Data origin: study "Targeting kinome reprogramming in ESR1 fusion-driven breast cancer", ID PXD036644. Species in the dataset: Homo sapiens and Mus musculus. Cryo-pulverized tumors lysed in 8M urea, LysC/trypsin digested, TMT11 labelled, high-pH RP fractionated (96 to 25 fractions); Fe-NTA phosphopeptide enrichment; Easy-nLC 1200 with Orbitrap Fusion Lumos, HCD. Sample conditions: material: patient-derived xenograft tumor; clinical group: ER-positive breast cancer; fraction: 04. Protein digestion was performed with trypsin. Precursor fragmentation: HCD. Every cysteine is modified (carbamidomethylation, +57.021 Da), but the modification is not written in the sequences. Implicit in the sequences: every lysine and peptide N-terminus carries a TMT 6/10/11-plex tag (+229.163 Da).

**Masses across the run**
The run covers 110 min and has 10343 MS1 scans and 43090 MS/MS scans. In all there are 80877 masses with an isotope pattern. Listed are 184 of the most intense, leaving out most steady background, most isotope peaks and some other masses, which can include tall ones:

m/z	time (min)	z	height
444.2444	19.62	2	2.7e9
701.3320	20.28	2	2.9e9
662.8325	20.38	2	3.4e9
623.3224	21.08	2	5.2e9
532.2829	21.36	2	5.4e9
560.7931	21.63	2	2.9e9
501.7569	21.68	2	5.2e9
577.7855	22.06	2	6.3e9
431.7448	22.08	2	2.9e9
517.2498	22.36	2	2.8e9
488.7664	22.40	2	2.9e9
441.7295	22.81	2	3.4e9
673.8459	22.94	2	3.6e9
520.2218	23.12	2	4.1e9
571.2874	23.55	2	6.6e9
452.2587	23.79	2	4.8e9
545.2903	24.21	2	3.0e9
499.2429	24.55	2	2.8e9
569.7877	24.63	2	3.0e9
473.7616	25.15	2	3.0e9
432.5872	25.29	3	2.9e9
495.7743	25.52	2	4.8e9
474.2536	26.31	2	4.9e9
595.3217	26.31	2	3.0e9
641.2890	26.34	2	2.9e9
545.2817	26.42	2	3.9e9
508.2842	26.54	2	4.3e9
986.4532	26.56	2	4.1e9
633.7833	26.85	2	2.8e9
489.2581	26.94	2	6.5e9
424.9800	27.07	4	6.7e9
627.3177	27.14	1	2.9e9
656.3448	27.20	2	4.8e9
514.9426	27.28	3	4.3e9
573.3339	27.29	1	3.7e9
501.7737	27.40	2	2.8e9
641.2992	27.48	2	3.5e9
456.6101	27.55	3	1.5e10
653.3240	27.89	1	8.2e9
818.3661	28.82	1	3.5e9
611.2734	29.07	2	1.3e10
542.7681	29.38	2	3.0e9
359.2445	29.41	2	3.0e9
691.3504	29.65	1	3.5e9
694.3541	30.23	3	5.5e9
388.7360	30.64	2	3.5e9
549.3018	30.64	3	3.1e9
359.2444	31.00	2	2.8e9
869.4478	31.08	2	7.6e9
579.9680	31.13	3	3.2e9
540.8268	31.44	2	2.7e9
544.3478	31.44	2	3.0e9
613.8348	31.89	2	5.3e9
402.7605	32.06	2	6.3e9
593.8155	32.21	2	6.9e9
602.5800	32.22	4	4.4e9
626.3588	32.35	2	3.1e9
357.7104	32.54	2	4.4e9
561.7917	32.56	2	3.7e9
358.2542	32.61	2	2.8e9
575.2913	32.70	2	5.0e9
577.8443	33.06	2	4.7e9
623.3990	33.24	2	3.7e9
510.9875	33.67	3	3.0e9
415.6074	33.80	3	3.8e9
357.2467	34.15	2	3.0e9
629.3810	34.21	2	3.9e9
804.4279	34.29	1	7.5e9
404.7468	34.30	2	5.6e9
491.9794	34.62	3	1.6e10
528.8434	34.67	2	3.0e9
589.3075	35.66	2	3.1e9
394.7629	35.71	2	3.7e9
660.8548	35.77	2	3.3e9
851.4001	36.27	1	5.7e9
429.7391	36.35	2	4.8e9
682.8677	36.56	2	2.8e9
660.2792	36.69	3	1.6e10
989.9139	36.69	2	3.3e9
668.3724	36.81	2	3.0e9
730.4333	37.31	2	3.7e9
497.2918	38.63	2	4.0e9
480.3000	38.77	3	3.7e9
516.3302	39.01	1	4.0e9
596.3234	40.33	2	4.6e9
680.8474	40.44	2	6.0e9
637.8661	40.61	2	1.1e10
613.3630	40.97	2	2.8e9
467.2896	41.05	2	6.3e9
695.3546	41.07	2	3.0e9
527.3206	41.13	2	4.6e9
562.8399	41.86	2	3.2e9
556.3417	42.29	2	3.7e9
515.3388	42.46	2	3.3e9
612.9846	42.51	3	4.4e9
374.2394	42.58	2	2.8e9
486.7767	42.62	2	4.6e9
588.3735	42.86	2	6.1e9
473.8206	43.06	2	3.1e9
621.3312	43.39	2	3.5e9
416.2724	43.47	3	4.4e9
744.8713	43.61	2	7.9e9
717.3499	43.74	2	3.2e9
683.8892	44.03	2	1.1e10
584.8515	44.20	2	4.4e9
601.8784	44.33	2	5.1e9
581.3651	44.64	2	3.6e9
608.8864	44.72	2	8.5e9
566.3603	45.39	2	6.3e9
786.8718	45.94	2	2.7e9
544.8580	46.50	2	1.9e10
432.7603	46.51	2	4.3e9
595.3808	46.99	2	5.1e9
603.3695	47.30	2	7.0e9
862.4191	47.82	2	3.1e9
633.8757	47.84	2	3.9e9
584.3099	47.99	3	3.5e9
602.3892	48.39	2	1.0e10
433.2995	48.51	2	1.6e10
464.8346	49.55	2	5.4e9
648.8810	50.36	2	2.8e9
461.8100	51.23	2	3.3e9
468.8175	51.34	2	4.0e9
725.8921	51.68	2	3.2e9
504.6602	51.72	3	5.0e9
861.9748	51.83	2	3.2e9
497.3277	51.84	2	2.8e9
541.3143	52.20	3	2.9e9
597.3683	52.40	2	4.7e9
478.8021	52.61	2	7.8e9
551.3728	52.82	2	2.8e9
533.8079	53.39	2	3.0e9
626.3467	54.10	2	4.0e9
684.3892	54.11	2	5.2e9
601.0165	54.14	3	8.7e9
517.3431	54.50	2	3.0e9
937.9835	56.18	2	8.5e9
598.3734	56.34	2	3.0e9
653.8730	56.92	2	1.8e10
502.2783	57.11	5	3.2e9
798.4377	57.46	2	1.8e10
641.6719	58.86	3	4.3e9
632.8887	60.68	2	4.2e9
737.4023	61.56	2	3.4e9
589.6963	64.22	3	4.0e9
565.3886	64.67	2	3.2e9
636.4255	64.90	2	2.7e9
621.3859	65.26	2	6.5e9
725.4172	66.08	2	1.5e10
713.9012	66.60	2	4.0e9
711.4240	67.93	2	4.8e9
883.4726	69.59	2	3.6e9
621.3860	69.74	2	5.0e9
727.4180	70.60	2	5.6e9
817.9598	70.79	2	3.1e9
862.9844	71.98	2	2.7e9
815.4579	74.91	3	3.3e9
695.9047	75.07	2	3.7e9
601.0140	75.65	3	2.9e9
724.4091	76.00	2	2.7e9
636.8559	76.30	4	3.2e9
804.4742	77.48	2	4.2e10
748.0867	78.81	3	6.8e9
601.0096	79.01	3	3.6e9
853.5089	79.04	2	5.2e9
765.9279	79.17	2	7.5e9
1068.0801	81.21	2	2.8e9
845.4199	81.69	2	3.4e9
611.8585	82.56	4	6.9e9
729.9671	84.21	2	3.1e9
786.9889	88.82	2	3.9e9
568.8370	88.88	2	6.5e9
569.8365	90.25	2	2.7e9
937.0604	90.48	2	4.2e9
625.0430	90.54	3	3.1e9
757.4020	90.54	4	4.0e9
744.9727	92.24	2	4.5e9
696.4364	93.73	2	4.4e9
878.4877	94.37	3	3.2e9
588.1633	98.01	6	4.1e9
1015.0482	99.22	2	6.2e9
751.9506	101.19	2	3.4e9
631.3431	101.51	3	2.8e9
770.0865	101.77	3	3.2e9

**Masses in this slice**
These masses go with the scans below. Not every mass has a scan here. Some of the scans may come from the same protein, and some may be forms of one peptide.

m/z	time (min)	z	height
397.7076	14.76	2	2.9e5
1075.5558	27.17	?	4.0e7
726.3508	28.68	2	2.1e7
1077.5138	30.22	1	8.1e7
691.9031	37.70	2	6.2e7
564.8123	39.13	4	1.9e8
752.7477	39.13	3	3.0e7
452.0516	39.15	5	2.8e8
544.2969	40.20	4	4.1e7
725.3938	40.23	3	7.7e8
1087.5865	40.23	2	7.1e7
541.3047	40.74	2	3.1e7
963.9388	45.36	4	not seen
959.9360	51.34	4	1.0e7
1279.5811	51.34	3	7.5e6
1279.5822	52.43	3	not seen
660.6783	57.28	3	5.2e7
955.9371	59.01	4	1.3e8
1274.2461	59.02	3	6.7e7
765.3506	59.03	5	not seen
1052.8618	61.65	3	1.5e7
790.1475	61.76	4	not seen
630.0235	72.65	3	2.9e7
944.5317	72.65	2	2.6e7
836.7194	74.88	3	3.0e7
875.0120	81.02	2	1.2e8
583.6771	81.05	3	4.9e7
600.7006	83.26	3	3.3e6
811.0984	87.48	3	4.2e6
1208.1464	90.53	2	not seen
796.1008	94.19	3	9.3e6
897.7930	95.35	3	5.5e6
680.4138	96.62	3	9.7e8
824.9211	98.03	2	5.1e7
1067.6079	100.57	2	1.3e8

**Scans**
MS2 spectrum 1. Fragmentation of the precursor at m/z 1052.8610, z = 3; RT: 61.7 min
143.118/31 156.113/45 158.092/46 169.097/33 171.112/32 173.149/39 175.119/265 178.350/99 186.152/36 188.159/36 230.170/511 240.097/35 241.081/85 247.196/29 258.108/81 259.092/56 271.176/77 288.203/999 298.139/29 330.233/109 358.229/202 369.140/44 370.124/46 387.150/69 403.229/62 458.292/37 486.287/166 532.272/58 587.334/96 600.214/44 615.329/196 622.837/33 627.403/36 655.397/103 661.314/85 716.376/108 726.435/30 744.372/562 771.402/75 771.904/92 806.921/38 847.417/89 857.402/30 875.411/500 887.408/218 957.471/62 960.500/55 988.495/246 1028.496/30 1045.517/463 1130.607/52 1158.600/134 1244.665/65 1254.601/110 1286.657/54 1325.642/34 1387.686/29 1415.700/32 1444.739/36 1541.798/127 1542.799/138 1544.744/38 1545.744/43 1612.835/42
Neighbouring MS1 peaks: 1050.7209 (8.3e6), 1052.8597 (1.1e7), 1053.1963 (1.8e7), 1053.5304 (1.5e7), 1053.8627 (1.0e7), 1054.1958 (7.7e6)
Annotated peaks: 175.119: y1, 288.203: y2, 403.229: y3, 532.272: y4, 661.314: y5, 887.408: y7, 1244.665: y8, 622.837: y8++, 1444.739: y10, 1541.798: y11, 771.402: y11++, 1612.835: y12, 806.921: y12++, 358.229: b1, 486.287: b2, 615.329: b3, 744.372: b4, 875.411: b5, 988.495: b6, 1045.517: b7, 1158.600: b8, 1286.657: b9, 1415.700: b10, 1544.744: b11, 158.092: y1-NH3, 271.176: y2-NH3, 857.402: b5-H2O, 1028.496: b7-NH3, 330.233: a1, 458.292: a2, 587.334: a3, 716.376: a4, 847.417: a5, 960.500: a6, 1130.607: a8, 143.118: LG-CO internal, 169.097: AP internal, 171.112: LG internal, 240.097: QE-H2O internal, 241.081: EE-H2O internal, 258.108: QE internal, 259.092: EE internal, 298.139: EAP internal, 369.140: QEE-H2O internal, 387.150: QEE internal, 600.214: PEEED internal, 655.397: PAEK internal, 230.170: cleaved tag, 771.904: y11++ M+1, 1542.799: y11 M+1, 1545.744: b11 M+1
Candidate sequences:
* QQEEMLGLQEEAPAEKPEEEDLR (prob. 99%)

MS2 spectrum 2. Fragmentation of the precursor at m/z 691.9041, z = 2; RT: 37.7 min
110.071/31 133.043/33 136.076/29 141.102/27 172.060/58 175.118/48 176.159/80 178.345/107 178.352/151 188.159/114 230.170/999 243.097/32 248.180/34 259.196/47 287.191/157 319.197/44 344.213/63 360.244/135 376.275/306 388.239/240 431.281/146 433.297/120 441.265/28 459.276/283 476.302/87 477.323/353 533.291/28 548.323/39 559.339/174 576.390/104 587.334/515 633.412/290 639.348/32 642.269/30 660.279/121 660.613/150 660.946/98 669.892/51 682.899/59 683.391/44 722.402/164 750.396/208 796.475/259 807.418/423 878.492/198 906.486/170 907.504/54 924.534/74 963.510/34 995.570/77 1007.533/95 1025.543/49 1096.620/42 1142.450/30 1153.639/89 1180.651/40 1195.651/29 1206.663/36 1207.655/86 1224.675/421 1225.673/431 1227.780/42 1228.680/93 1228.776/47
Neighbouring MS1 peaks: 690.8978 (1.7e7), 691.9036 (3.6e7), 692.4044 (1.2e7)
Annotated peaks: 376.275: y1, 477.323: y2, 576.390: y3, 633.412: y4, 796.475: y5, 924.534: y6, 995.570: y7, 1096.620: y8, 287.191: b1, 388.239: b2, 459.276: b3, 587.334: b4, 750.396: b5, 807.418: b6, 906.486: b7, 1007.533: b8, 907.504: y6-NH3, 441.265: b3-H2O, 259.196: a1, 360.244: a2, 431.281: a3, 559.339: a4, 722.402: a5, 878.492: a7, 682.899: precursor-H2O++, 683.391: precursor-NH3++, 136.076: imm(Y), 230.170: cleaved tag
Candidate sequences:
* GTAQYGVTK (prob. 99%)

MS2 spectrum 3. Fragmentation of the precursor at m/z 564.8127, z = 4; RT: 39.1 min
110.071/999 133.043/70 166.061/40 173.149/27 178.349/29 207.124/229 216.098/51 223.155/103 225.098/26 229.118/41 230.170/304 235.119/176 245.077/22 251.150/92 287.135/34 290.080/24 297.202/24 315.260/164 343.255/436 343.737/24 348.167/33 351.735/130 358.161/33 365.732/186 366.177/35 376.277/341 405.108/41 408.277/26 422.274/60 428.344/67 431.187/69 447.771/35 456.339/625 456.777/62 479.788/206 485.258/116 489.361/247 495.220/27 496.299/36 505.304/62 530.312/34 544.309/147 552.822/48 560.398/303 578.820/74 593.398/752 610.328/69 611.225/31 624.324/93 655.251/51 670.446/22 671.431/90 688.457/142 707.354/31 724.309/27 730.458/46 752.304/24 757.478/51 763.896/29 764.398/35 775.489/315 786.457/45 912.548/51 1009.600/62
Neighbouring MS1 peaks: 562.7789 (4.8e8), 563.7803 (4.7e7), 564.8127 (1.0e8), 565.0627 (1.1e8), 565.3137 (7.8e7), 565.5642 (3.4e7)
Annotated peaks: 376.277: y1, 489.361: y2, 560.398: y3, 688.457: y4, 775.489: y5, 912.548: y6, 456.777: y6++, 1009.600: y7, 505.304: y7++, 707.354: y10++, 763.896: y11++, 343.255: b1, 456.339: b2, 593.398: b3, 297.202: b3++, 730.458: b4, 365.732: b4++, 422.274: b5++, 479.788: b6++, 544.309: b7++, 624.324: b8++, 670.446: y4-H2O, 671.431: y4-NH3, 757.478: y5-H2O, 447.771: y6-H2O++, 496.299: y7-H2O++, 315.260: a1, 428.344: a2, 207.124: PH-CO internal, 216.098: SQ internal, 223.155: IH-CO internal, 225.098: HS internal, 229.118: LD internal, 235.119: PH internal, 245.077: DE internal, 251.150: IH internal, 287.135: SQA internal, 290.080: EC internal, 358.161: LDE internal, 366.177: HLD internal, 405.108: DEC internal, 495.220: HLDE internal, 110.071: imm(H), 133.043: imm(C(cam)), 230.170: cleaved tag, 764.398: y11++ M+1
Candidate sequences:
* IIHHLDECPHSQALK (prob. 99%)

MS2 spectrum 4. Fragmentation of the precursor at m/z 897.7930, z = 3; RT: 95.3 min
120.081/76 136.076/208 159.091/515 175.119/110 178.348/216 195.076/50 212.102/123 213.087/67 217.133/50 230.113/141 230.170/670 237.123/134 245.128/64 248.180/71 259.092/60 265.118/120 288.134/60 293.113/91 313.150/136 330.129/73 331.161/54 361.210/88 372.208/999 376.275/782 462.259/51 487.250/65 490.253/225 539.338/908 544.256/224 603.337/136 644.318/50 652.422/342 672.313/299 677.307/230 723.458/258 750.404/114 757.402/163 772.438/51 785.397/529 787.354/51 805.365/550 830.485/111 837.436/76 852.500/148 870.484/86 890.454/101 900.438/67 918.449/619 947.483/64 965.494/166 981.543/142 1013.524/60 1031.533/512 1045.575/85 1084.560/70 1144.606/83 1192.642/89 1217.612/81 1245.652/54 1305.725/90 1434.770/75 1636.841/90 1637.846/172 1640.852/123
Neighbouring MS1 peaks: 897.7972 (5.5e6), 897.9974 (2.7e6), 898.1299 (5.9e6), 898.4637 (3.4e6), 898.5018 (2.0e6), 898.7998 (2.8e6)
Annotated peaks: 376.275: y1, 539.338: y2, 652.422: y3, 723.458: y4, 852.500: y5, 981.543: y6, 1144.606: y7, 1245.652: y8, 677.307: b4, 805.365: b5, 918.449: b6, 1031.533: b7, 1217.612: b8, 487.250: b2-H2O, 787.354: b5-H2O, 900.438: b6-H2O, 1013.524: b7-H2O, 890.454: a6, 212.102: TQ-H2O internal, 230.113: TQ internal, 237.123: TY-CO internal, 259.092: EE internal, 265.118: TY internal, 288.134: WT internal, 293.113: YE internal, 313.150: TQT-H2O internal, 330.129: EEA internal, 331.161: TQT internal, 136.076: imm(Y), 159.091: imm(W), 230.170: cleaved tag
Candidate sequences:
* GW[Dioxidation]GDQLIWTQTYEEALYK (prob. 85%)

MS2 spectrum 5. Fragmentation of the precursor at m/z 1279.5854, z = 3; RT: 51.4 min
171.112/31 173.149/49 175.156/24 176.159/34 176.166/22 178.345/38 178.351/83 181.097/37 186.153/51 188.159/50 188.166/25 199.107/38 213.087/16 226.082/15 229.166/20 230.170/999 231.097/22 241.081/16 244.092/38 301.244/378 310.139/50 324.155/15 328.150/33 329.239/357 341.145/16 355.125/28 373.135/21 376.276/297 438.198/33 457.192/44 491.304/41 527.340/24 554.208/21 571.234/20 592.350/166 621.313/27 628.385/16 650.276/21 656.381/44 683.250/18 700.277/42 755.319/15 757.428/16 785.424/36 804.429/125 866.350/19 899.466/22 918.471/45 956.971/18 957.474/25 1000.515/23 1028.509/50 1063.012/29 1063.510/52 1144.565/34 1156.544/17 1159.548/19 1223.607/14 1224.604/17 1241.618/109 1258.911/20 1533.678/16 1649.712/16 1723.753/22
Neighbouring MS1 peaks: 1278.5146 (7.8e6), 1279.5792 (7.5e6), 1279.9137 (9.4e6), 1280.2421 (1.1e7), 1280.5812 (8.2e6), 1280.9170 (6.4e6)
Annotated peaks: 376.276: y1, 491.304: y2, 592.350: y3, 804.429: y5, 918.471: y6, 1144.565: y8, 1241.618: y9, 621.313: y9++, 956.971: y14++, 329.239: b1, 527.340: b3, 656.381: b4, 785.424: b5, 899.466: b6, 1028.509: b7, 1159.548: b8, 1223.607: y9-H2O, 1224.604: y9-NH3, 301.244: a1, 628.385: a4, 757.428: a5, 1000.515: a7, 171.112: PT-CO internal, 181.097: PT-H2O internal, 199.107: PT internal, 213.087: PD internal, 226.082: EN-H2O internal, 231.097: TE internal, 244.092: EN internal, 310.139: PTE-H2O internal, 324.155: PPE internal, 328.150: PTE internal, 341.145: PEN internal, 355.125: EEN-H2O internal, 373.135: EEN internal, 438.198: PPEN internal, 457.192: PTEE internal, 571.234: PTEEN internal, 650.276: PPENPD internal, 700.277: PTEENE internal, 230.170: cleaved tag, 957.474: y14++ M+1
Candidate sequences:
* VPTEENEMSSEADM[Oxidation]ECLNQRPPENPDTDK (prob. 85%)

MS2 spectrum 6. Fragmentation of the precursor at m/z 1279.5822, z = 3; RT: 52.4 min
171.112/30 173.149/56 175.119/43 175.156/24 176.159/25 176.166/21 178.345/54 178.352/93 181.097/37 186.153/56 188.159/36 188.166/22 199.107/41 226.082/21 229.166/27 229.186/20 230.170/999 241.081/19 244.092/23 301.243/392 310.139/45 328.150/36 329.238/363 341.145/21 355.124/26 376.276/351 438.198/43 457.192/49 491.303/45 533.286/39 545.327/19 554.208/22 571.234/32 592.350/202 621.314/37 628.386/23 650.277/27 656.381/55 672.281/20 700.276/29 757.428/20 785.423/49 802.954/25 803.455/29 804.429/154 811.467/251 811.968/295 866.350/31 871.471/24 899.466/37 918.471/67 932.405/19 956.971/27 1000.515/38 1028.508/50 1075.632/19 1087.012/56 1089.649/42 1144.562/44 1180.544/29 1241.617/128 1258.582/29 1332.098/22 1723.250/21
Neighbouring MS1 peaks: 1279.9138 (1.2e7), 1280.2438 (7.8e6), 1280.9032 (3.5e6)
Same precursor as scan 5. A modification may sit on another residue here, which would move the fragments between the two sites. The peaks in common include scan 5's y2, y3, y5, y6, y8, y9, y9++ and y14++.
Annotated peaks: 376.276: y1, 491.303: y2, 592.350: y3, 804.429: y5, 918.471: y6, 1144.562: y8, 1241.617: y9, 621.314: y9++, 956.971: y14++, 1087.012: y16++, 329.238: b1, 656.381: b4, 785.423: b5, 899.466: b6, 1028.508: b7, 301.243: a1, 628.386: a4, 757.428: a5, 871.471: a6, 1000.515: a7, 171.112: PT-CO internal, 181.097: PT-H2O internal, 199.107: PT internal, 226.082: EN-H2O internal, 244.092: EN internal, 310.139: PTE-H2O internal, 328.150: PTE internal, 341.145: PEN internal, 438.198: PPEN internal, 457.192: PTEE internal, 571.234: PTEEN internal, 650.277: PPENPD internal, 700.276: PTEENE internal, 230.170: cleaved tag
Candidate sequences:
* VPTEENEM[Oxidation]SSEADMECLNQRPPENPDTDK (prob. 95%)

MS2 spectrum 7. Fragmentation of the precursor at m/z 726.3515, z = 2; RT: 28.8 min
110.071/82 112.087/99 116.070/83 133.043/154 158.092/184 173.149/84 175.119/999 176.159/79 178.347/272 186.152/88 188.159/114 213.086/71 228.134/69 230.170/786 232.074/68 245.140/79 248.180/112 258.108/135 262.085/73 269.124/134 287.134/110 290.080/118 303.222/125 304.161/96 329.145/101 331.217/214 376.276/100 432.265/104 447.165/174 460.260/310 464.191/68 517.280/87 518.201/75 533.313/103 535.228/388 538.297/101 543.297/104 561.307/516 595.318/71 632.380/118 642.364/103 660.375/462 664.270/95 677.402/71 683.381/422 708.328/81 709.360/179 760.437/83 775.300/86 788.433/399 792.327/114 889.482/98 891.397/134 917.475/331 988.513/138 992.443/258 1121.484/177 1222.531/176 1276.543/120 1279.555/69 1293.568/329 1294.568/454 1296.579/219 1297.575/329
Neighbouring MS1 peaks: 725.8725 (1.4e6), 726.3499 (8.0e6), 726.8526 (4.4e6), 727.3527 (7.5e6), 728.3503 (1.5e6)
Annotated peaks: 175.119: y1, 304.161: y2, 464.191: y3, 535.228: y4, 664.270: y5, 792.327: y6, 891.397: y7, 992.443: y8, 1121.484: y9, 331.217: b1, 460.260: b2, 561.307: b3, 660.375: b4, 788.433: b5, 917.475: b6, 988.513: b7, 158.092: y1-NH3, 287.134: y2-NH3, 447.165: y3-NH3, 518.201: y4-NH3, 775.300: y6-NH3, 543.297: b3-H2O, 642.364: b4-H2O, 303.222: a1, 432.265: a2, 533.313: a3, 632.380: a4, 760.437: a5, 889.482: a6, 228.134: VQ internal, 232.074: AC internal, 258.108: QE internal, 262.085: CE-CO internal, 290.080: CE internal, 329.145: QEA internal, 112.087: imm(R-NH3), 133.043: imm(C(cam)), 230.170: cleaved tag
Candidate sequences:
* TETVQEACER (prob. 99%)

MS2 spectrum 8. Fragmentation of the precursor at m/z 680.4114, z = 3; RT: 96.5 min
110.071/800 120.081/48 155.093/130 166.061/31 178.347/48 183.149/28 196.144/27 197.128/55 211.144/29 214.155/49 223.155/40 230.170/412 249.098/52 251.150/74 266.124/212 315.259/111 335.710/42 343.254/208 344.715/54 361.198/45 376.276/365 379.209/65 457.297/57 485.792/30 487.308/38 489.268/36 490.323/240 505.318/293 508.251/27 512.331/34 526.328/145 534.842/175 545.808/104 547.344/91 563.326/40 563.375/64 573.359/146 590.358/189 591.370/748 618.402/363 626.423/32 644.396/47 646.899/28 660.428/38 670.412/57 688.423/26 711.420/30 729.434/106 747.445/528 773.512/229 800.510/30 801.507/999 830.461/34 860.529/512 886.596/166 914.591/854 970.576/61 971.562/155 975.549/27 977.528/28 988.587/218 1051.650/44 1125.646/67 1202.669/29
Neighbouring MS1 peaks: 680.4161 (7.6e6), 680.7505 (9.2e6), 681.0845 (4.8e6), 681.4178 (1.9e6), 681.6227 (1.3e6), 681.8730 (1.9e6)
Annotated peaks: 376.276: y1, 505.318: y2, 618.402: y3, 747.445: y4, 860.529: y5, 988.587: y6, 1125.646: y7, 563.326: y7++, 343.254: b1, 490.323: b2, 591.370: b3, 688.423: b4, 801.507: b5, 914.591: b6, 1051.650: b7, 526.328: b7++, 590.358: b8++, 646.899: b9++, 711.420: b10++, 487.308: y2-H2O, 729.434: y4-H2O, 970.576: y6-H2O, 971.562: y6-NH3, 485.792: y6-H2O++, 573.359: b3-H2O, 670.412: b4-H2O, 315.259: a1, 563.375: a3, 660.428: a4, 773.512: a5, 886.596: a6, 183.149: PL-CO internal, 211.144: PL internal, 223.155: LH-CO internal, 251.150: LH internal, 266.124: HQ internal, 379.209: LHQ internal, 508.251: HQIE internal, 110.071: imm(H), 120.081: imm(F), 230.170: cleaved tag
Candidate sequences:
* IFTPLLHQIELEK (prob. 99%)

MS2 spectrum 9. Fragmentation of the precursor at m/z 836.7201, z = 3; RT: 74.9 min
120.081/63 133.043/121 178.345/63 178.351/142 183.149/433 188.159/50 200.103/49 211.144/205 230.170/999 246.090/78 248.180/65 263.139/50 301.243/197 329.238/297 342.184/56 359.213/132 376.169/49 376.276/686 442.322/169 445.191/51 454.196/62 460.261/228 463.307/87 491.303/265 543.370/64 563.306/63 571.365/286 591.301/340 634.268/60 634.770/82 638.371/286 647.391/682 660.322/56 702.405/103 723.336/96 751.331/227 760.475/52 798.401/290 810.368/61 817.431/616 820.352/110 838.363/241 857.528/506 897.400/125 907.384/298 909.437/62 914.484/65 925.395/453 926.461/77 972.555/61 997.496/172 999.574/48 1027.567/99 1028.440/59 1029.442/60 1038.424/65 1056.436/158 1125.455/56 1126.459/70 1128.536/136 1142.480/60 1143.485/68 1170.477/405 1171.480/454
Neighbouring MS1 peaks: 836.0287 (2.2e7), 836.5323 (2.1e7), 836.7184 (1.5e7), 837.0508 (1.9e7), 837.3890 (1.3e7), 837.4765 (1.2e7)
Annotated peaks: 376.276: y1, 491.303: y2, 638.371: y3, 798.401: y4, 926.461: y5, 997.496: y6, 1128.536: y7, 359.213: b1, 460.261: b2, 591.301: b3, 751.331: b4, 838.363: b5, 925.395: b6, 1056.436: b7, 1170.477: b8, 909.437: y5-NH3, 820.352: b5-H2O, 907.384: b6-H2O, 1038.424: b7-H2O, 563.306: a3, 723.336: a4, 810.368: a5, 897.400: a6, 1028.440: a7, 1142.480: a8, 183.149: PI-CO internal, 200.103: AQ internal, 211.144: PI internal, 246.090: MN internal, 342.184: PIM internal, 120.081: imm(F), 133.043: imm(C(cam)), 230.170: cleaved tag, 1029.442: a7 M+1, 1143.485: a8 M+1, 1171.480: b8 M+1
Candidate sequences:
* ETMCSSMNPIMAQCFDK (prob. 99%)

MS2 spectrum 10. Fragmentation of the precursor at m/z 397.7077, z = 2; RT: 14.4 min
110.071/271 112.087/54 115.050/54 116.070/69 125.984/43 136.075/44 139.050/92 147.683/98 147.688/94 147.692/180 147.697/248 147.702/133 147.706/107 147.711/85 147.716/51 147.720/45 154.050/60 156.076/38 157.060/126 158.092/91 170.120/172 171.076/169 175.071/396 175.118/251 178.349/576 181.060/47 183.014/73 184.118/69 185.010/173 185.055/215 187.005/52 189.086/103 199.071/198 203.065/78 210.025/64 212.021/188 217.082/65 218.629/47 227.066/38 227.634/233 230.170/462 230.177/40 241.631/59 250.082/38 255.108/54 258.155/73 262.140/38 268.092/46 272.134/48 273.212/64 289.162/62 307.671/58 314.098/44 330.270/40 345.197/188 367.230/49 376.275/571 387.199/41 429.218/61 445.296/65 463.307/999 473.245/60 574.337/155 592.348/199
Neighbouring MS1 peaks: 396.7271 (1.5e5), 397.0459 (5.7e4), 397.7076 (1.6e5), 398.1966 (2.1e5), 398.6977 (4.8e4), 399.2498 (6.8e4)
Annotated peaks: none
Candidate sequences: unassigned

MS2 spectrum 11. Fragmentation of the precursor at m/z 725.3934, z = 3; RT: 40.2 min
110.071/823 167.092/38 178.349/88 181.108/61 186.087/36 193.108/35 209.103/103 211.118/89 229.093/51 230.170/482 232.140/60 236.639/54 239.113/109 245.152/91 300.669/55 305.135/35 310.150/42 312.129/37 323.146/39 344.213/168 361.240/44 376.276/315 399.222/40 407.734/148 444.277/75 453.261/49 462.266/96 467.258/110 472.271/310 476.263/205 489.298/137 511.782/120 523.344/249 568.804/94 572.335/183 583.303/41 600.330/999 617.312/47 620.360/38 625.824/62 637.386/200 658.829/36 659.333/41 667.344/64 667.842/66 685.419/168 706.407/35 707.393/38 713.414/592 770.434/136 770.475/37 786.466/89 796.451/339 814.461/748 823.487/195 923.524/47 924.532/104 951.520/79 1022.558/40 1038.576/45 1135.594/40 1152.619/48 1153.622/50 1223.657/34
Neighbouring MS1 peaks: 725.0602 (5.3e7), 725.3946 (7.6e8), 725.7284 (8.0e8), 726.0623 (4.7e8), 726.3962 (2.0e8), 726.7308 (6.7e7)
Annotated peaks: 376.276: y1, 523.344: y2, 637.386: y3, 823.487: y5, 924.532: y6, 1038.576: y7, 1152.619: y8, 1223.657: y9, 344.213: b1, 472.271: b2, 600.330: b3, 713.414: b4, 814.461: b5, 951.520: b6, 476.263: b6++, 1022.558: b7, 511.782: b7++, 568.804: b8++, 625.824: b9++, 620.360: y3-NH3, 706.407: y4-H2O, 707.393: y4-NH3, 1135.594: y8-NH3, 583.303: b3-NH3, 796.451: b5-H2O, 467.258: b6-H2O++, 617.312: b9-NH3++, 667.344: b10-H2O++, 667.842: b10-NH3++, 444.277: a2, 572.335: a3, 685.419: a4, 786.466: a5, 923.524: a6, 181.108: HA-CO internal, 186.087: AN internal, 209.103: HA internal, 211.118: TH-CO internal, 229.093: NN internal, 239.113: TH internal, 310.150: THA internal, 323.146: HAN internal, 110.071: imm(H), 230.170: cleaved tag, 1153.622: y8 M+1
Candidate sequences:
* NQQITHANNTVSNFK (prob. 99%)

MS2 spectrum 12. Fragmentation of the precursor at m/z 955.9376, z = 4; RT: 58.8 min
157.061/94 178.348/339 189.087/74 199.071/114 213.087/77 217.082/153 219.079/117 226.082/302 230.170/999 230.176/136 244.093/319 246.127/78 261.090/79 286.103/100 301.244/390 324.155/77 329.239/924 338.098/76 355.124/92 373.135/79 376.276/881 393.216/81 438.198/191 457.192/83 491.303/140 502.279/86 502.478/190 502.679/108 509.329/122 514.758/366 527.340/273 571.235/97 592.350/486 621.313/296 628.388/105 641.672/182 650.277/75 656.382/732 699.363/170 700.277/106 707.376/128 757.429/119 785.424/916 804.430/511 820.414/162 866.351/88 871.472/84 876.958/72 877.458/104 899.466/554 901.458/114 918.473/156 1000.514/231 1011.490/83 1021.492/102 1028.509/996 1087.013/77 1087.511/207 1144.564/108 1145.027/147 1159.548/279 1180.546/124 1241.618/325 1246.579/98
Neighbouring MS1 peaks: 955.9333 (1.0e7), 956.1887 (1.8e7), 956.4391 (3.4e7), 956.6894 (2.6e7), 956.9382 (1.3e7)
Against scan 6, this peptide measures about 16.00 Da lighter. The peaks in common include that scan's y2, y3, y5, y6, y8, y9, y9++ and y16++.
Annotated peaks: 376.276: y1, 491.303: y2, 592.350: y3, 707.376: y4, 804.430: y5, 918.473: y6, 1144.564: y8, 1241.618: y9, 621.313: y9++, 699.363: y10++, 820.414: y12++, 876.958: y13++, 1021.492: y15++, 1087.013: y16++, 329.239: b1, 527.340: b3, 656.382: b4, 785.424: b5, 899.466: b6, 1028.509: b7, 1159.548: b8, 1246.579: b9, 509.329: b3-H2O, 1011.490: b7-NH3, 301.244: a1, 628.388: a4, 757.429: a5, 871.472: a6, 1000.514: a7, 189.087: SE-CO internal, 199.071: SE-H2O internal, 213.087: PD internal, 217.082: SE internal, 219.079: MS internal, 226.082: EN-H2O internal, 244.093: EN internal, 261.090: EM internal, 324.155: PPE internal, 355.124: EEN-H2O internal, 373.135: EEN internal, 438.198: PPEN internal, 457.192: PTEE internal, 571.235: PTEEN internal, 650.277: PPENPD internal, 700.277: PTEENE internal, 230.170: cleaved tag, 877.458: y13++ M+1
Candidate sequences:
* VPTEENEMSSEADMECLNQRPPENPDTDK (prob. 99%)

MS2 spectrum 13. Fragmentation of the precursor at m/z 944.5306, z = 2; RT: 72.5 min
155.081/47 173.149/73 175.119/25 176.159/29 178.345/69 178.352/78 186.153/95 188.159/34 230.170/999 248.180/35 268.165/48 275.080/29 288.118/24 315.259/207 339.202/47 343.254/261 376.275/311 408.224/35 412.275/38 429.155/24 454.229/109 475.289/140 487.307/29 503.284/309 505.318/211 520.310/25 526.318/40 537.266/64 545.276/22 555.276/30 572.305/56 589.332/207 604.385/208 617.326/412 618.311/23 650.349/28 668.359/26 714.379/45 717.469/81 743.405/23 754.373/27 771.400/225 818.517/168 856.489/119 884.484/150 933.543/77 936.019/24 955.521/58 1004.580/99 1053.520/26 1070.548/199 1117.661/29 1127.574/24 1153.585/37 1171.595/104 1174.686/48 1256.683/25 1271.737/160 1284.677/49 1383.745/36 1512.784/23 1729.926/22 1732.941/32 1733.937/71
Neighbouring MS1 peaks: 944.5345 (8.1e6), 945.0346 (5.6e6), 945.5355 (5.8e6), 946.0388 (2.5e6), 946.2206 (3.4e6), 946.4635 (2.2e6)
Annotated peaks: 376.275: y1, 505.318: y2, 604.385: y3, 717.469: y4, 818.517: y5, 933.543: y6, 1004.580: y7, 1117.661: y8, 1174.686: y9, 1271.737: y10, 343.254: b1, 503.284: b2, 617.326: b3, 714.379: b4, 771.400: b5, 884.484: b6, 955.521: b7, 1070.548: b8, 1171.595: b9, 1284.677: b10, 1383.745: b11, 1512.784: b12, 487.307: y2-H2O, 754.373: b5-NH3, 1053.520: b8-NH3, 1153.585: b9-H2O, 315.259: a1, 475.289: a2, 589.332: a3, 743.405: a5, 856.489: a6, 1256.683: a10, 936.019: precursor-NH3++, 155.081: PG internal, 268.165: PGL internal, 275.080: CN internal, 288.118: ADT internal, 339.202: PGLA internal, 429.155: CNPG internal, 454.229: PGLAD internal, 555.276: PGLADT internal, 230.170: cleaved tag
Candidate sequences:
* LCNPGLADTIVEK (prob. 99%)

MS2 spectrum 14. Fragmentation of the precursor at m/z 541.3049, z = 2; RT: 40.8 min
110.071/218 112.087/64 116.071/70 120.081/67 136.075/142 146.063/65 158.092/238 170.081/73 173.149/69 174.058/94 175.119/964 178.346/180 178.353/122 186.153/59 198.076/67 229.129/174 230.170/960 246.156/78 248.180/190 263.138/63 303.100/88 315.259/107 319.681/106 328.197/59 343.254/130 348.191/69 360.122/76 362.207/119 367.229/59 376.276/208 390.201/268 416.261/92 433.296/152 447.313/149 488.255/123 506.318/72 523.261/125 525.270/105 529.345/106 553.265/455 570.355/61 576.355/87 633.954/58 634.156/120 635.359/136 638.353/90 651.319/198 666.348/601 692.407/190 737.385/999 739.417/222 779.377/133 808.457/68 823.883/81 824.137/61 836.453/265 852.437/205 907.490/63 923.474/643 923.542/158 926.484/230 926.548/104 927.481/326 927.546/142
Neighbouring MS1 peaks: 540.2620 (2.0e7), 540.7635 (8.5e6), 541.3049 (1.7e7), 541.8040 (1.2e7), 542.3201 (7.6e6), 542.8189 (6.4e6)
Annotated peaks: 175.119: y1, 246.156: y2, 416.261: y4, 529.345: y5, 692.407: y6, 390.201: b1, 553.265: b2, 666.348: b3, 737.385: b4, 836.453: b5, 907.490: b6, 158.092: y1-NH3, 229.129: y2-NH3, 328.197: y3-NH3, 362.207: a1, 525.270: a2, 638.353: a3, 808.457: a5, 348.191: YIA internal, 112.087: imm(R-NH3), 136.075: imm(Y), 230.170: cleaved tag
Candidate sequences:
* CYIAVAR (prob. 99%)

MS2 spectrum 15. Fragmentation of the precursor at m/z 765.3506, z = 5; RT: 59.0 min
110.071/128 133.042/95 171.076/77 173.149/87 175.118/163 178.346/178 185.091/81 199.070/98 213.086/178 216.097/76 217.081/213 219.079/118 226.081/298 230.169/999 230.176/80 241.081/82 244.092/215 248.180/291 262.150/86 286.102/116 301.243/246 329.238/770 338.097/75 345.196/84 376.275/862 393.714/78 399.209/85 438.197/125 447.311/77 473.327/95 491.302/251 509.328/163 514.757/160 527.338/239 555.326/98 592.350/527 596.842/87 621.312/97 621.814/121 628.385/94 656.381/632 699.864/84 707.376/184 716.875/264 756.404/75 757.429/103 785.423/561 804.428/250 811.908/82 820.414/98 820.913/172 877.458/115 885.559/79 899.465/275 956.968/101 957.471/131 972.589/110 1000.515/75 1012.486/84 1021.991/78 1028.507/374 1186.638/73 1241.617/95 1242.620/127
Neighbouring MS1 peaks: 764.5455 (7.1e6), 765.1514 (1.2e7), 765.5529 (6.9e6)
Annotated peaks: 376.275: y1, 491.302: y2, 592.350: y3, 707.376: y4, 804.428: y5, 1241.617: y9, 621.312: y9++, 820.414: y12++, 956.968: y14++, 329.238: b1, 527.338: b3, 656.381: b4, 785.423: b5, 899.465: b6, 1028.507: b7, 393.714: y5-H2O++, 811.908: y12-NH3++, 1012.486: y15-H2O++, 509.328: b3-H2O, 301.243: a1, 628.385: a4, 757.429: a5, 1000.515: a7, 185.091: PD-CO internal, 199.070: SE-H2O internal, 213.086: PD internal, 216.097: EN-CO internal, 217.081: SE internal, 219.079: MS internal, 226.081: EN-H2O internal, 244.092: EN internal, 399.209: NQR internal, 438.197: PPEN internal, 133.042: imm(C(cam)), 230.169: cleaved tag, 621.814: y9++ M+1, 820.913: y12++ M+1, 957.471: y14++ M+1, 1242.620: y9 M+1
Candidate sequences:
* VPTEENEMSSEADMECLNQRPPENPDTDK picked at isotope +2 (prob. 60%)
* VPTEENEMSSEADMECLN[Deamidated]QRPPENPDTDK picked at isotope +1 (prob. 25%)
* VPTEENEMSSEADMECLNQ[Deamidated]RPPENPDTDK picked at isotope +1 (prob. 10%)
* VPTEENEMSSEADMECLNQRPPEN[Deamidated]PDTDK picked at isotope +1 (prob. 5%)
A deamidated peptide is hard to tell from a heavier isotope of the unmodified one.

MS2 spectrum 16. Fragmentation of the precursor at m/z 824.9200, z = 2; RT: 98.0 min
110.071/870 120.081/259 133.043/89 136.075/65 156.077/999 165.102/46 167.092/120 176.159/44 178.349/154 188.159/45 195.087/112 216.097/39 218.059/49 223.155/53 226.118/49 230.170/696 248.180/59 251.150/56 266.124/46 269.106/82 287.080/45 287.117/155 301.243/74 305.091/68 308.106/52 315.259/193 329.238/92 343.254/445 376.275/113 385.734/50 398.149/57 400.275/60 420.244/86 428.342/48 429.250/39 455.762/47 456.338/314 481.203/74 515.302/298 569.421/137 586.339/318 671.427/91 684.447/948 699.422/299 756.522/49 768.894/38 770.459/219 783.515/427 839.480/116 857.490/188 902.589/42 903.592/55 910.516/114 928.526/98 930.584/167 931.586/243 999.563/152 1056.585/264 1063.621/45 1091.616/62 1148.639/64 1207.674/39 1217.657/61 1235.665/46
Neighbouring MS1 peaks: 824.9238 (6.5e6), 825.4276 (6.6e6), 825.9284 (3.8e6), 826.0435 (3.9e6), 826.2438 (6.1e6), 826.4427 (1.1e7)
Annotated peaks: 156.077: y1, 287.117: y2, 343.254: b1, 456.338: b2, 569.421: b3, 684.447: b4, 783.515: b5, 930.584: b6, 269.106: y2-H2O, 398.149: y3-NH3, 315.259: a1, 428.342: a2, 902.589: a6, 216.097: SQ internal, 218.059: CG internal, 287.080: CGS-H2O internal, 305.091: CGS internal, 308.106: FC internal, 110.071: imm(H), 120.081: imm(F), 133.043: imm(C(cam)), 230.170: cleaved tag
Candidate sequences:
* LILDVFCGSQMH (prob. 99%)

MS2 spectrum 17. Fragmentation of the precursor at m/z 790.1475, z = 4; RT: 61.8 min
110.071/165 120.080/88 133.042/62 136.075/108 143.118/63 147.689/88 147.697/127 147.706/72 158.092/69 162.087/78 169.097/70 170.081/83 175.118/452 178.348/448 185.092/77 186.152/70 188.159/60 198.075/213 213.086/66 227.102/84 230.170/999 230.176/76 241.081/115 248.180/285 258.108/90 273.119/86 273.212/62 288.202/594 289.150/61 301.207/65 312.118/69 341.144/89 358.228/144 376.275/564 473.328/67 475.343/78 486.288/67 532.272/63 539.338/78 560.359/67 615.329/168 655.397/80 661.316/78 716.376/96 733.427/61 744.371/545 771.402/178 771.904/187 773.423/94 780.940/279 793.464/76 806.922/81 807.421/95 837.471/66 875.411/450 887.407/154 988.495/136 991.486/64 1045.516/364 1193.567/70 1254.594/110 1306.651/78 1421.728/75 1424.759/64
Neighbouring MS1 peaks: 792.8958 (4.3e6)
Annotated peaks: 175.118: y1, 288.202: y2, 532.272: y4, 661.316: y5, 887.407: y7, 771.402: y11++, 806.922: y12++, 358.228: b1, 486.288: b2, 615.329: b3, 744.371: b4, 875.411: b5, 988.495: b6, 1045.516: b7, 158.092: y1-NH3, 991.486: y15-NH3++, 716.376: a4, 655.397: PAEK internal, 230.170: cleaved tag, 771.904: y11++ M+1, 807.421: y12++ M+1
Candidate sequences:
* QQEEMLGLQEEAPAEKPEEEDLR picked at isotope +1 (prob. 98%)

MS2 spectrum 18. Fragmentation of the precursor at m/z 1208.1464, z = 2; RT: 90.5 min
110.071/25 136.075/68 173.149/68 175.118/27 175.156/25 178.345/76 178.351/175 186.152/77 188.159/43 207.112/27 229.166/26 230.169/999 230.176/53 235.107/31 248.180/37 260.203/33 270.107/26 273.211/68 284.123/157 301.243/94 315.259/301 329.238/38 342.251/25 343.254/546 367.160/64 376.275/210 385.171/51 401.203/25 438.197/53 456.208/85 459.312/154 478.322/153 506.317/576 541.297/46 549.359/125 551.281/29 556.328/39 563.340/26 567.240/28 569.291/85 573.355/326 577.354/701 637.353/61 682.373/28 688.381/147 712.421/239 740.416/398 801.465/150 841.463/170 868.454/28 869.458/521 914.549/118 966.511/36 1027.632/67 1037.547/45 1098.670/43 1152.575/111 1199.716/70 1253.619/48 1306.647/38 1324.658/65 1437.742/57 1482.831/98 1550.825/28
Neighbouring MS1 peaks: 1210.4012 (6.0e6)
Annotated peaks: 376.275: y1, 637.353: y3, 343.254: b1, 506.317: b2, 577.354: b3, 740.416: b4, 869.458: b5, 966.511: b6, 1037.547: b7, 1152.575: b8, 1253.619: b9, 1324.658: b10, 1437.742: b11, 1550.825: b12, 459.312: y2-CH4SO, 573.355: y3-CH4SO, 688.381: y4-CH4SO, 801.465: y5-CH4SO, 914.549: y6-CH4SO, 1027.632: y7-CH4SO, 1098.670: y8-CH4SO, 1199.716: y9-CH4SO, 1482.831: y12-CH4SO, 1306.647: b10-H2O, 315.259: a1, 478.322: a2, 549.359: a3, 712.421: a4, 841.463: a5, 207.112: YA-CO internal, 235.107: YA internal, 284.123: PAD internal, 385.171: PADT internal, 401.203: DTAL internal, 456.208: PADTA internal, 569.291: PADTAL internal, 136.075: imm(Y), 230.169: cleaved tag
Candidate sequences:
* LYAYEPADTALLLDNM[Oxidation]K (prob. 99%)

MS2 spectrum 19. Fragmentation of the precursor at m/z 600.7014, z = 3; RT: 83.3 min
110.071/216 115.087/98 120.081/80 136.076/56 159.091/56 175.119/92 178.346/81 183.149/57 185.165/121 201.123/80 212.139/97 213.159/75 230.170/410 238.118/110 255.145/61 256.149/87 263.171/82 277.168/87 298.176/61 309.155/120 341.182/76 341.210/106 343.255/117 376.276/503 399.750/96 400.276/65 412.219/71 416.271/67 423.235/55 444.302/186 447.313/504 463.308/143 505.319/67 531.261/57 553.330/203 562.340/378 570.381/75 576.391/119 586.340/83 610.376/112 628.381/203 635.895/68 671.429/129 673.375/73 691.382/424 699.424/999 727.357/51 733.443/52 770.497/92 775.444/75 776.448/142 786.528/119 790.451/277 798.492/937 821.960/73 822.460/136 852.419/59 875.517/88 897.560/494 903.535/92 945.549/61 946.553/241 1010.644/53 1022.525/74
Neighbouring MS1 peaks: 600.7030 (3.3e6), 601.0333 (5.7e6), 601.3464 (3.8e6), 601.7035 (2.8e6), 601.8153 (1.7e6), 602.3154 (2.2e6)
Annotated peaks: 376.276: y1, 447.313: y2, 562.340: y3, 691.382: y4, 790.451: y5, 903.535: y6, 343.255: b1, 444.302: b2, 628.381: b4, 699.424: b5, 798.492: b6, 897.560: b7, 1010.644: b8, 673.375: y4-H2O, 610.376: b4-H2O, 671.429: a5, 770.497: a6, 185.165: VI-CO internal, 213.159: VI internal, 230.170: cleaved tag
Candidate sequences:
* LTPSAVVIVEDAK (prob. 99%)

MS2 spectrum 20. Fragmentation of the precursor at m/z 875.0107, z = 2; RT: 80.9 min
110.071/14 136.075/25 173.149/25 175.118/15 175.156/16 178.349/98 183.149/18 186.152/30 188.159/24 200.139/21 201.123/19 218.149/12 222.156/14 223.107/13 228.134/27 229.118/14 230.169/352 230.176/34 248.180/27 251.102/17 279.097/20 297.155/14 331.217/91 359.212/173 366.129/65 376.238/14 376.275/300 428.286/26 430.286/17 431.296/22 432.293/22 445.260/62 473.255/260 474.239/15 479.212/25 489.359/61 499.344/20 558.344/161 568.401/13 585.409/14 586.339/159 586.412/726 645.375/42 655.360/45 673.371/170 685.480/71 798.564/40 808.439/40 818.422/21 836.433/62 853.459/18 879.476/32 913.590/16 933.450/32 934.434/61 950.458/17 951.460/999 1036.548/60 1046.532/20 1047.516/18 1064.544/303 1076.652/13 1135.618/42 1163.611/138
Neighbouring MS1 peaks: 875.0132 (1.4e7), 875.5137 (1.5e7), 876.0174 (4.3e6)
Annotated peaks: 376.275: y1, 489.359: y2, 586.412: y3, 685.480: y4, 798.564: y5, 913.590: y6, 1076.652: y7, 359.212: b1, 473.255: b2, 586.339: b3, 673.371: b4, 836.433: b5, 951.460: b6, 1064.544: b7, 1163.611: b8, 568.401: y3-H2O, 655.360: b4-H2O, 818.422: b5-H2O, 933.450: b6-H2O, 934.434: b6-NH3, 1046.532: b7-H2O, 1047.516: b7-NH3, 331.217: a1, 445.260: a2, 558.344: a3, 645.375: a4, 808.439: a5, 1036.548: a7, 1135.618: a8, 200.139: NL-CO internal, 201.123: LS internal, 223.107: SY-CO internal, 228.134: NL internal, 229.118: DL internal, 251.102: SY internal, 279.097: YD internal, 366.129: SYD internal, 479.212: LSYD internal, 136.075: imm(Y), 230.169: cleaved tag
Candidate sequences:
* ENLSYDLVPLK (prob. 99%)

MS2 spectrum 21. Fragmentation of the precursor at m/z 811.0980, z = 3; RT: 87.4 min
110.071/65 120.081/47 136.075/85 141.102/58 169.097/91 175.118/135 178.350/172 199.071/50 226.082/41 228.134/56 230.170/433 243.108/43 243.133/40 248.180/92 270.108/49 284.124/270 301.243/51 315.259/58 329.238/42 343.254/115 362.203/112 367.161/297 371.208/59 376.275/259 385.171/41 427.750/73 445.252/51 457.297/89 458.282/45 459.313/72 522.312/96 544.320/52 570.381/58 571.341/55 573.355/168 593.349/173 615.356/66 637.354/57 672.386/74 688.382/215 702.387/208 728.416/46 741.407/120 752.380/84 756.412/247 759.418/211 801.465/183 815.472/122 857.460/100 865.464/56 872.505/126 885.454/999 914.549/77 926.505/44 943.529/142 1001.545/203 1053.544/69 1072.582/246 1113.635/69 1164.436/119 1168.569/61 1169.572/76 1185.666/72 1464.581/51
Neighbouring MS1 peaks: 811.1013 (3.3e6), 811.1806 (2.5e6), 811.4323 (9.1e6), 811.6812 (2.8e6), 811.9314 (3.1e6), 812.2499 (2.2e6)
Annotated peaks: none
Candidate sequences: not identified

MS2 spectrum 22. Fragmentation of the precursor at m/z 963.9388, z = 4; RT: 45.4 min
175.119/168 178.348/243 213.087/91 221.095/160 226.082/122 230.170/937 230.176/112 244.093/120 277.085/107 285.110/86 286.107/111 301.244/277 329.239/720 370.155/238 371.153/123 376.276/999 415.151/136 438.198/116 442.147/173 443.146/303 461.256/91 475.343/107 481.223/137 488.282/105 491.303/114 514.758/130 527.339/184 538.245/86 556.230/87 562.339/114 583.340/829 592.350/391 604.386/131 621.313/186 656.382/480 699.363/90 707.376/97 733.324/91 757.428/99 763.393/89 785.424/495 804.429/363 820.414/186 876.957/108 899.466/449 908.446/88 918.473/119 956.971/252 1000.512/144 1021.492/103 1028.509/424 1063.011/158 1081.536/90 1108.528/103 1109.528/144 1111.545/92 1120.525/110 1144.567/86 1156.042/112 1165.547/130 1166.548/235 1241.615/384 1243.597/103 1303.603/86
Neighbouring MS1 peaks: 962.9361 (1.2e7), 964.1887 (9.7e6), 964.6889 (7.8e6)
Relative to scan 5, this peptide measures about 15.99 Da heavier. Recurring here: that scan's y2, y3, y5, y6, y8, y9, y9++ and y14++.
Annotated peaks: 376.276: y1, 491.303: y2, 592.350: y3, 707.376: y4, 804.429: y5, 918.473: y6, 1144.567: y8, 1241.615: y9, 621.313: y9++, 699.363: y10++, 763.393: y11++, 820.414: y12++, 876.957: y13++, 956.971: y14++, 1021.492: y15++, 329.239: b1, 527.339: b3, 656.382: b4, 785.424: b5, 899.466: b6, 1028.509: b7, 1111.545: b8-CH4SO, 301.244: a1, 757.428: a5, 1000.512: a7, 213.087: PD internal, 226.082: EN-H2O internal, 244.093: EN internal, 277.085: EM[Oxidation] internal, 438.198: PPEN internal, 230.170: cleaved tag
Candidate sequences:
* VPTEENEM[Oxidation]SSEADM[Oxidation]ECLNQRPPENPDTDK (prob. 99%)

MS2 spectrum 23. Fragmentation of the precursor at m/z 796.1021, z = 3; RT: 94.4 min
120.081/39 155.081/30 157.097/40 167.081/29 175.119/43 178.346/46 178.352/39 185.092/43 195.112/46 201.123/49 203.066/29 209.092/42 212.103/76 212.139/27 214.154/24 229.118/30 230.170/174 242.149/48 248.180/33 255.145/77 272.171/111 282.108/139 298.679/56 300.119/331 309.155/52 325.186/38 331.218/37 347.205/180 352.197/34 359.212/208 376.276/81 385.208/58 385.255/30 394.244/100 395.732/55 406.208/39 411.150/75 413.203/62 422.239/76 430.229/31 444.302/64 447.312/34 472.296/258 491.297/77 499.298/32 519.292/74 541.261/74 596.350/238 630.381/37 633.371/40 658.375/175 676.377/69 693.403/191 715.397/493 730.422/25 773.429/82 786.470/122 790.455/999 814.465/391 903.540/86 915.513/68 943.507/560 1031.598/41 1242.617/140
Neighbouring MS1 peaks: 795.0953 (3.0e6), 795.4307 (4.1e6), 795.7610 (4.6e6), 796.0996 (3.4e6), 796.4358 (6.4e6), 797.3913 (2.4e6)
Annotated peaks: 175.119: y1, 272.171: y2, 385.255: y3, 499.298: y4, 596.350: y5, 298.679: y5++, 693.403: y6, 347.205: y6++, 790.455: y7, 395.732: y7++, 903.540: y8, 1031.598: y9, 359.212: b1, 472.296: b2, 658.375: b3, 715.397: b4, 814.465: b5, 943.507: b6, 1242.617: b9, 255.145: y2-NH3, 676.377: y6-NH3, 773.429: y7-NH3, 331.218: a1, 444.302: a2, 630.381: a3, 786.470: a5, 915.513: a6, 157.097: GV internal, 167.081: PS-H2O internal, 185.092: PS internal, 195.112: PP internal, 201.123: VE-CO internal, 203.066: SD internal, 212.103: PN internal, 214.154: LQ-CO internal, 229.118: VE internal, 242.149: LQ internal, 282.108: PSD-H2O internal, 300.119: PSD internal, 309.155: PPN internal, 325.186: PNI internal, 406.208: PPPN internal, 413.203: VEPS internal, 422.239: PPNI internal, 519.292: PPPNI internal, 541.261: PSDLQ internal, 230.170: cleaved tag
Candidate sequences:
* EIWGVEPSDLQIPPPNIPR (prob. 99%)

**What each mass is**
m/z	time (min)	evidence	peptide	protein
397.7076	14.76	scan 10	not assigned	-
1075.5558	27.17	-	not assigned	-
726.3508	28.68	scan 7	TETVQEACER	DFFA
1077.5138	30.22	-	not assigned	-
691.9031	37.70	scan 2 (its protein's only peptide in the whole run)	GTAQYGVTK	CTSF (rests on one peptide)
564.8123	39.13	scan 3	IIHHLDECPHSQALK	AGR2
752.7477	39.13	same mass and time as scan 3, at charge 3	IIHHLDECPHSQALK	AGR2
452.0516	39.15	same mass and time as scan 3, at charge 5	IIHHLDECPHSQALK	AGR2
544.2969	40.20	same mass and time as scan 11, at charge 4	NQQITHANNTVSNFK	HSPH1
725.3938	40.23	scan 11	NQQITHANNTVSNFK	HSPH1
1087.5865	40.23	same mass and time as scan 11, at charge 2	NQQITHANNTVSNFK	HSPH1
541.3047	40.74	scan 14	CYIAVAR	HSPH1 (or a close relative)
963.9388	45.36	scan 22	VPTEENEM[Oxidation]SSEADM[Oxidation]ECLNQRPPENPDTDK	HSPH1
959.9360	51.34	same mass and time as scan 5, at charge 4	VPTEENEMSSEADM[Oxidation]ECLNQRPPENPDTDK	HSPH1
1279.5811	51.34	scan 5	VPTEENEMSSEADM[Oxidation]ECLNQRPPENPDTDK	HSPH1
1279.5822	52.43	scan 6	VPTEENEM[Oxidation]SSEADMECLNQRPPENPDTDK	HSPH1
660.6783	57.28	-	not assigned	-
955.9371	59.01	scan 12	VPTEENEMSSEADMECLNQRPPENPDTDK	HSPH1
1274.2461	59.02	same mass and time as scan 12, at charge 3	VPTEENEMSSEADMECLNQRPPENPDTDK	HSPH1
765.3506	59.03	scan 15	VPTEENEMSSEADMECLNQRPPENPDTDK picked at isotope +2 (uncertain)	HSPH1
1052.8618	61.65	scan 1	QQEEMLGLQEEAPAEKPEEEDLR	ZPR1
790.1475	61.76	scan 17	QQEEMLGLQEEAPAEKPEEEDLR picked at isotope +1	ZPR1
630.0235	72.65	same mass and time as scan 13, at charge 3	LCNPGLADTIVEK	PYGB
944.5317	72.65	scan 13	LCNPGLADTIVEK	PYGB
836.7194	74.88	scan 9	ETMCSSMNPIMAQCFDK	Myo1c
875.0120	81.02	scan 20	ENLSYDLVPLK	HSPH1
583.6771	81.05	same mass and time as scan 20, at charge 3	ENLSYDLVPLK	HSPH1
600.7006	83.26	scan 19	LTPSAVVIVEDAK	Myo1c
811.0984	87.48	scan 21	not assigned	-
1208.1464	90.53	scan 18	LYAYEPADTALLLDNM[Oxidation]K	AGR2
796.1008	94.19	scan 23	EIWGVEPSDLQIPPPNIPR	PYGB
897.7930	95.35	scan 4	GW[Dioxidation]GDQLIWTQTYEEALYK	AGR2
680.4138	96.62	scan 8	IFTPLLHQIELEK	G6PD
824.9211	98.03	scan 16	LILDVFCGSQMH	G6PD (or a close relative)
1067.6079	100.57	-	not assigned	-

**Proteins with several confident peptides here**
- Scans 3, 4 and 18: 3 peptides of Anterior gradient protein 2 homolog (AGR2, O95994, Homo sapiens). These scans cover residues 47-64, 74-88 and 149-165 of its 175 residues.
- Scans 5, 6, 11, 12, 14, 15, 20 and 22: 4 peptides of Heat shock protein 105 kDa (HSPH1, Q92598, Homo sapiens). These scans cover residues 13-19, 54-68, 85-95 and 501-529 of its 858 residues. 1 of the peptides could also come from a close relative.
- Scans 8 and 16: 2 peptides of Glucose-6-phosphate 1-dehydrogenase (G6PD, P11413, Homo sapiens). These scans cover residues 440-451 and 464-476 of its 515 residues. 1 of the peptides could also come from a close relative.
- Scans 9 and 19: 2 peptides of Unconventional myosin-Ic (Myo1c, Q9WTI7, Mus musculus). These scans cover residues 572-588 and 942-954 of its 1063 residues.
- Scans 13 and 23: 2 peptides of Glycogen phosphorylase, brain form (PYGB, P11216, Homo sapiens). These scans cover residues 495-507 and 824-842 of its 843 residues.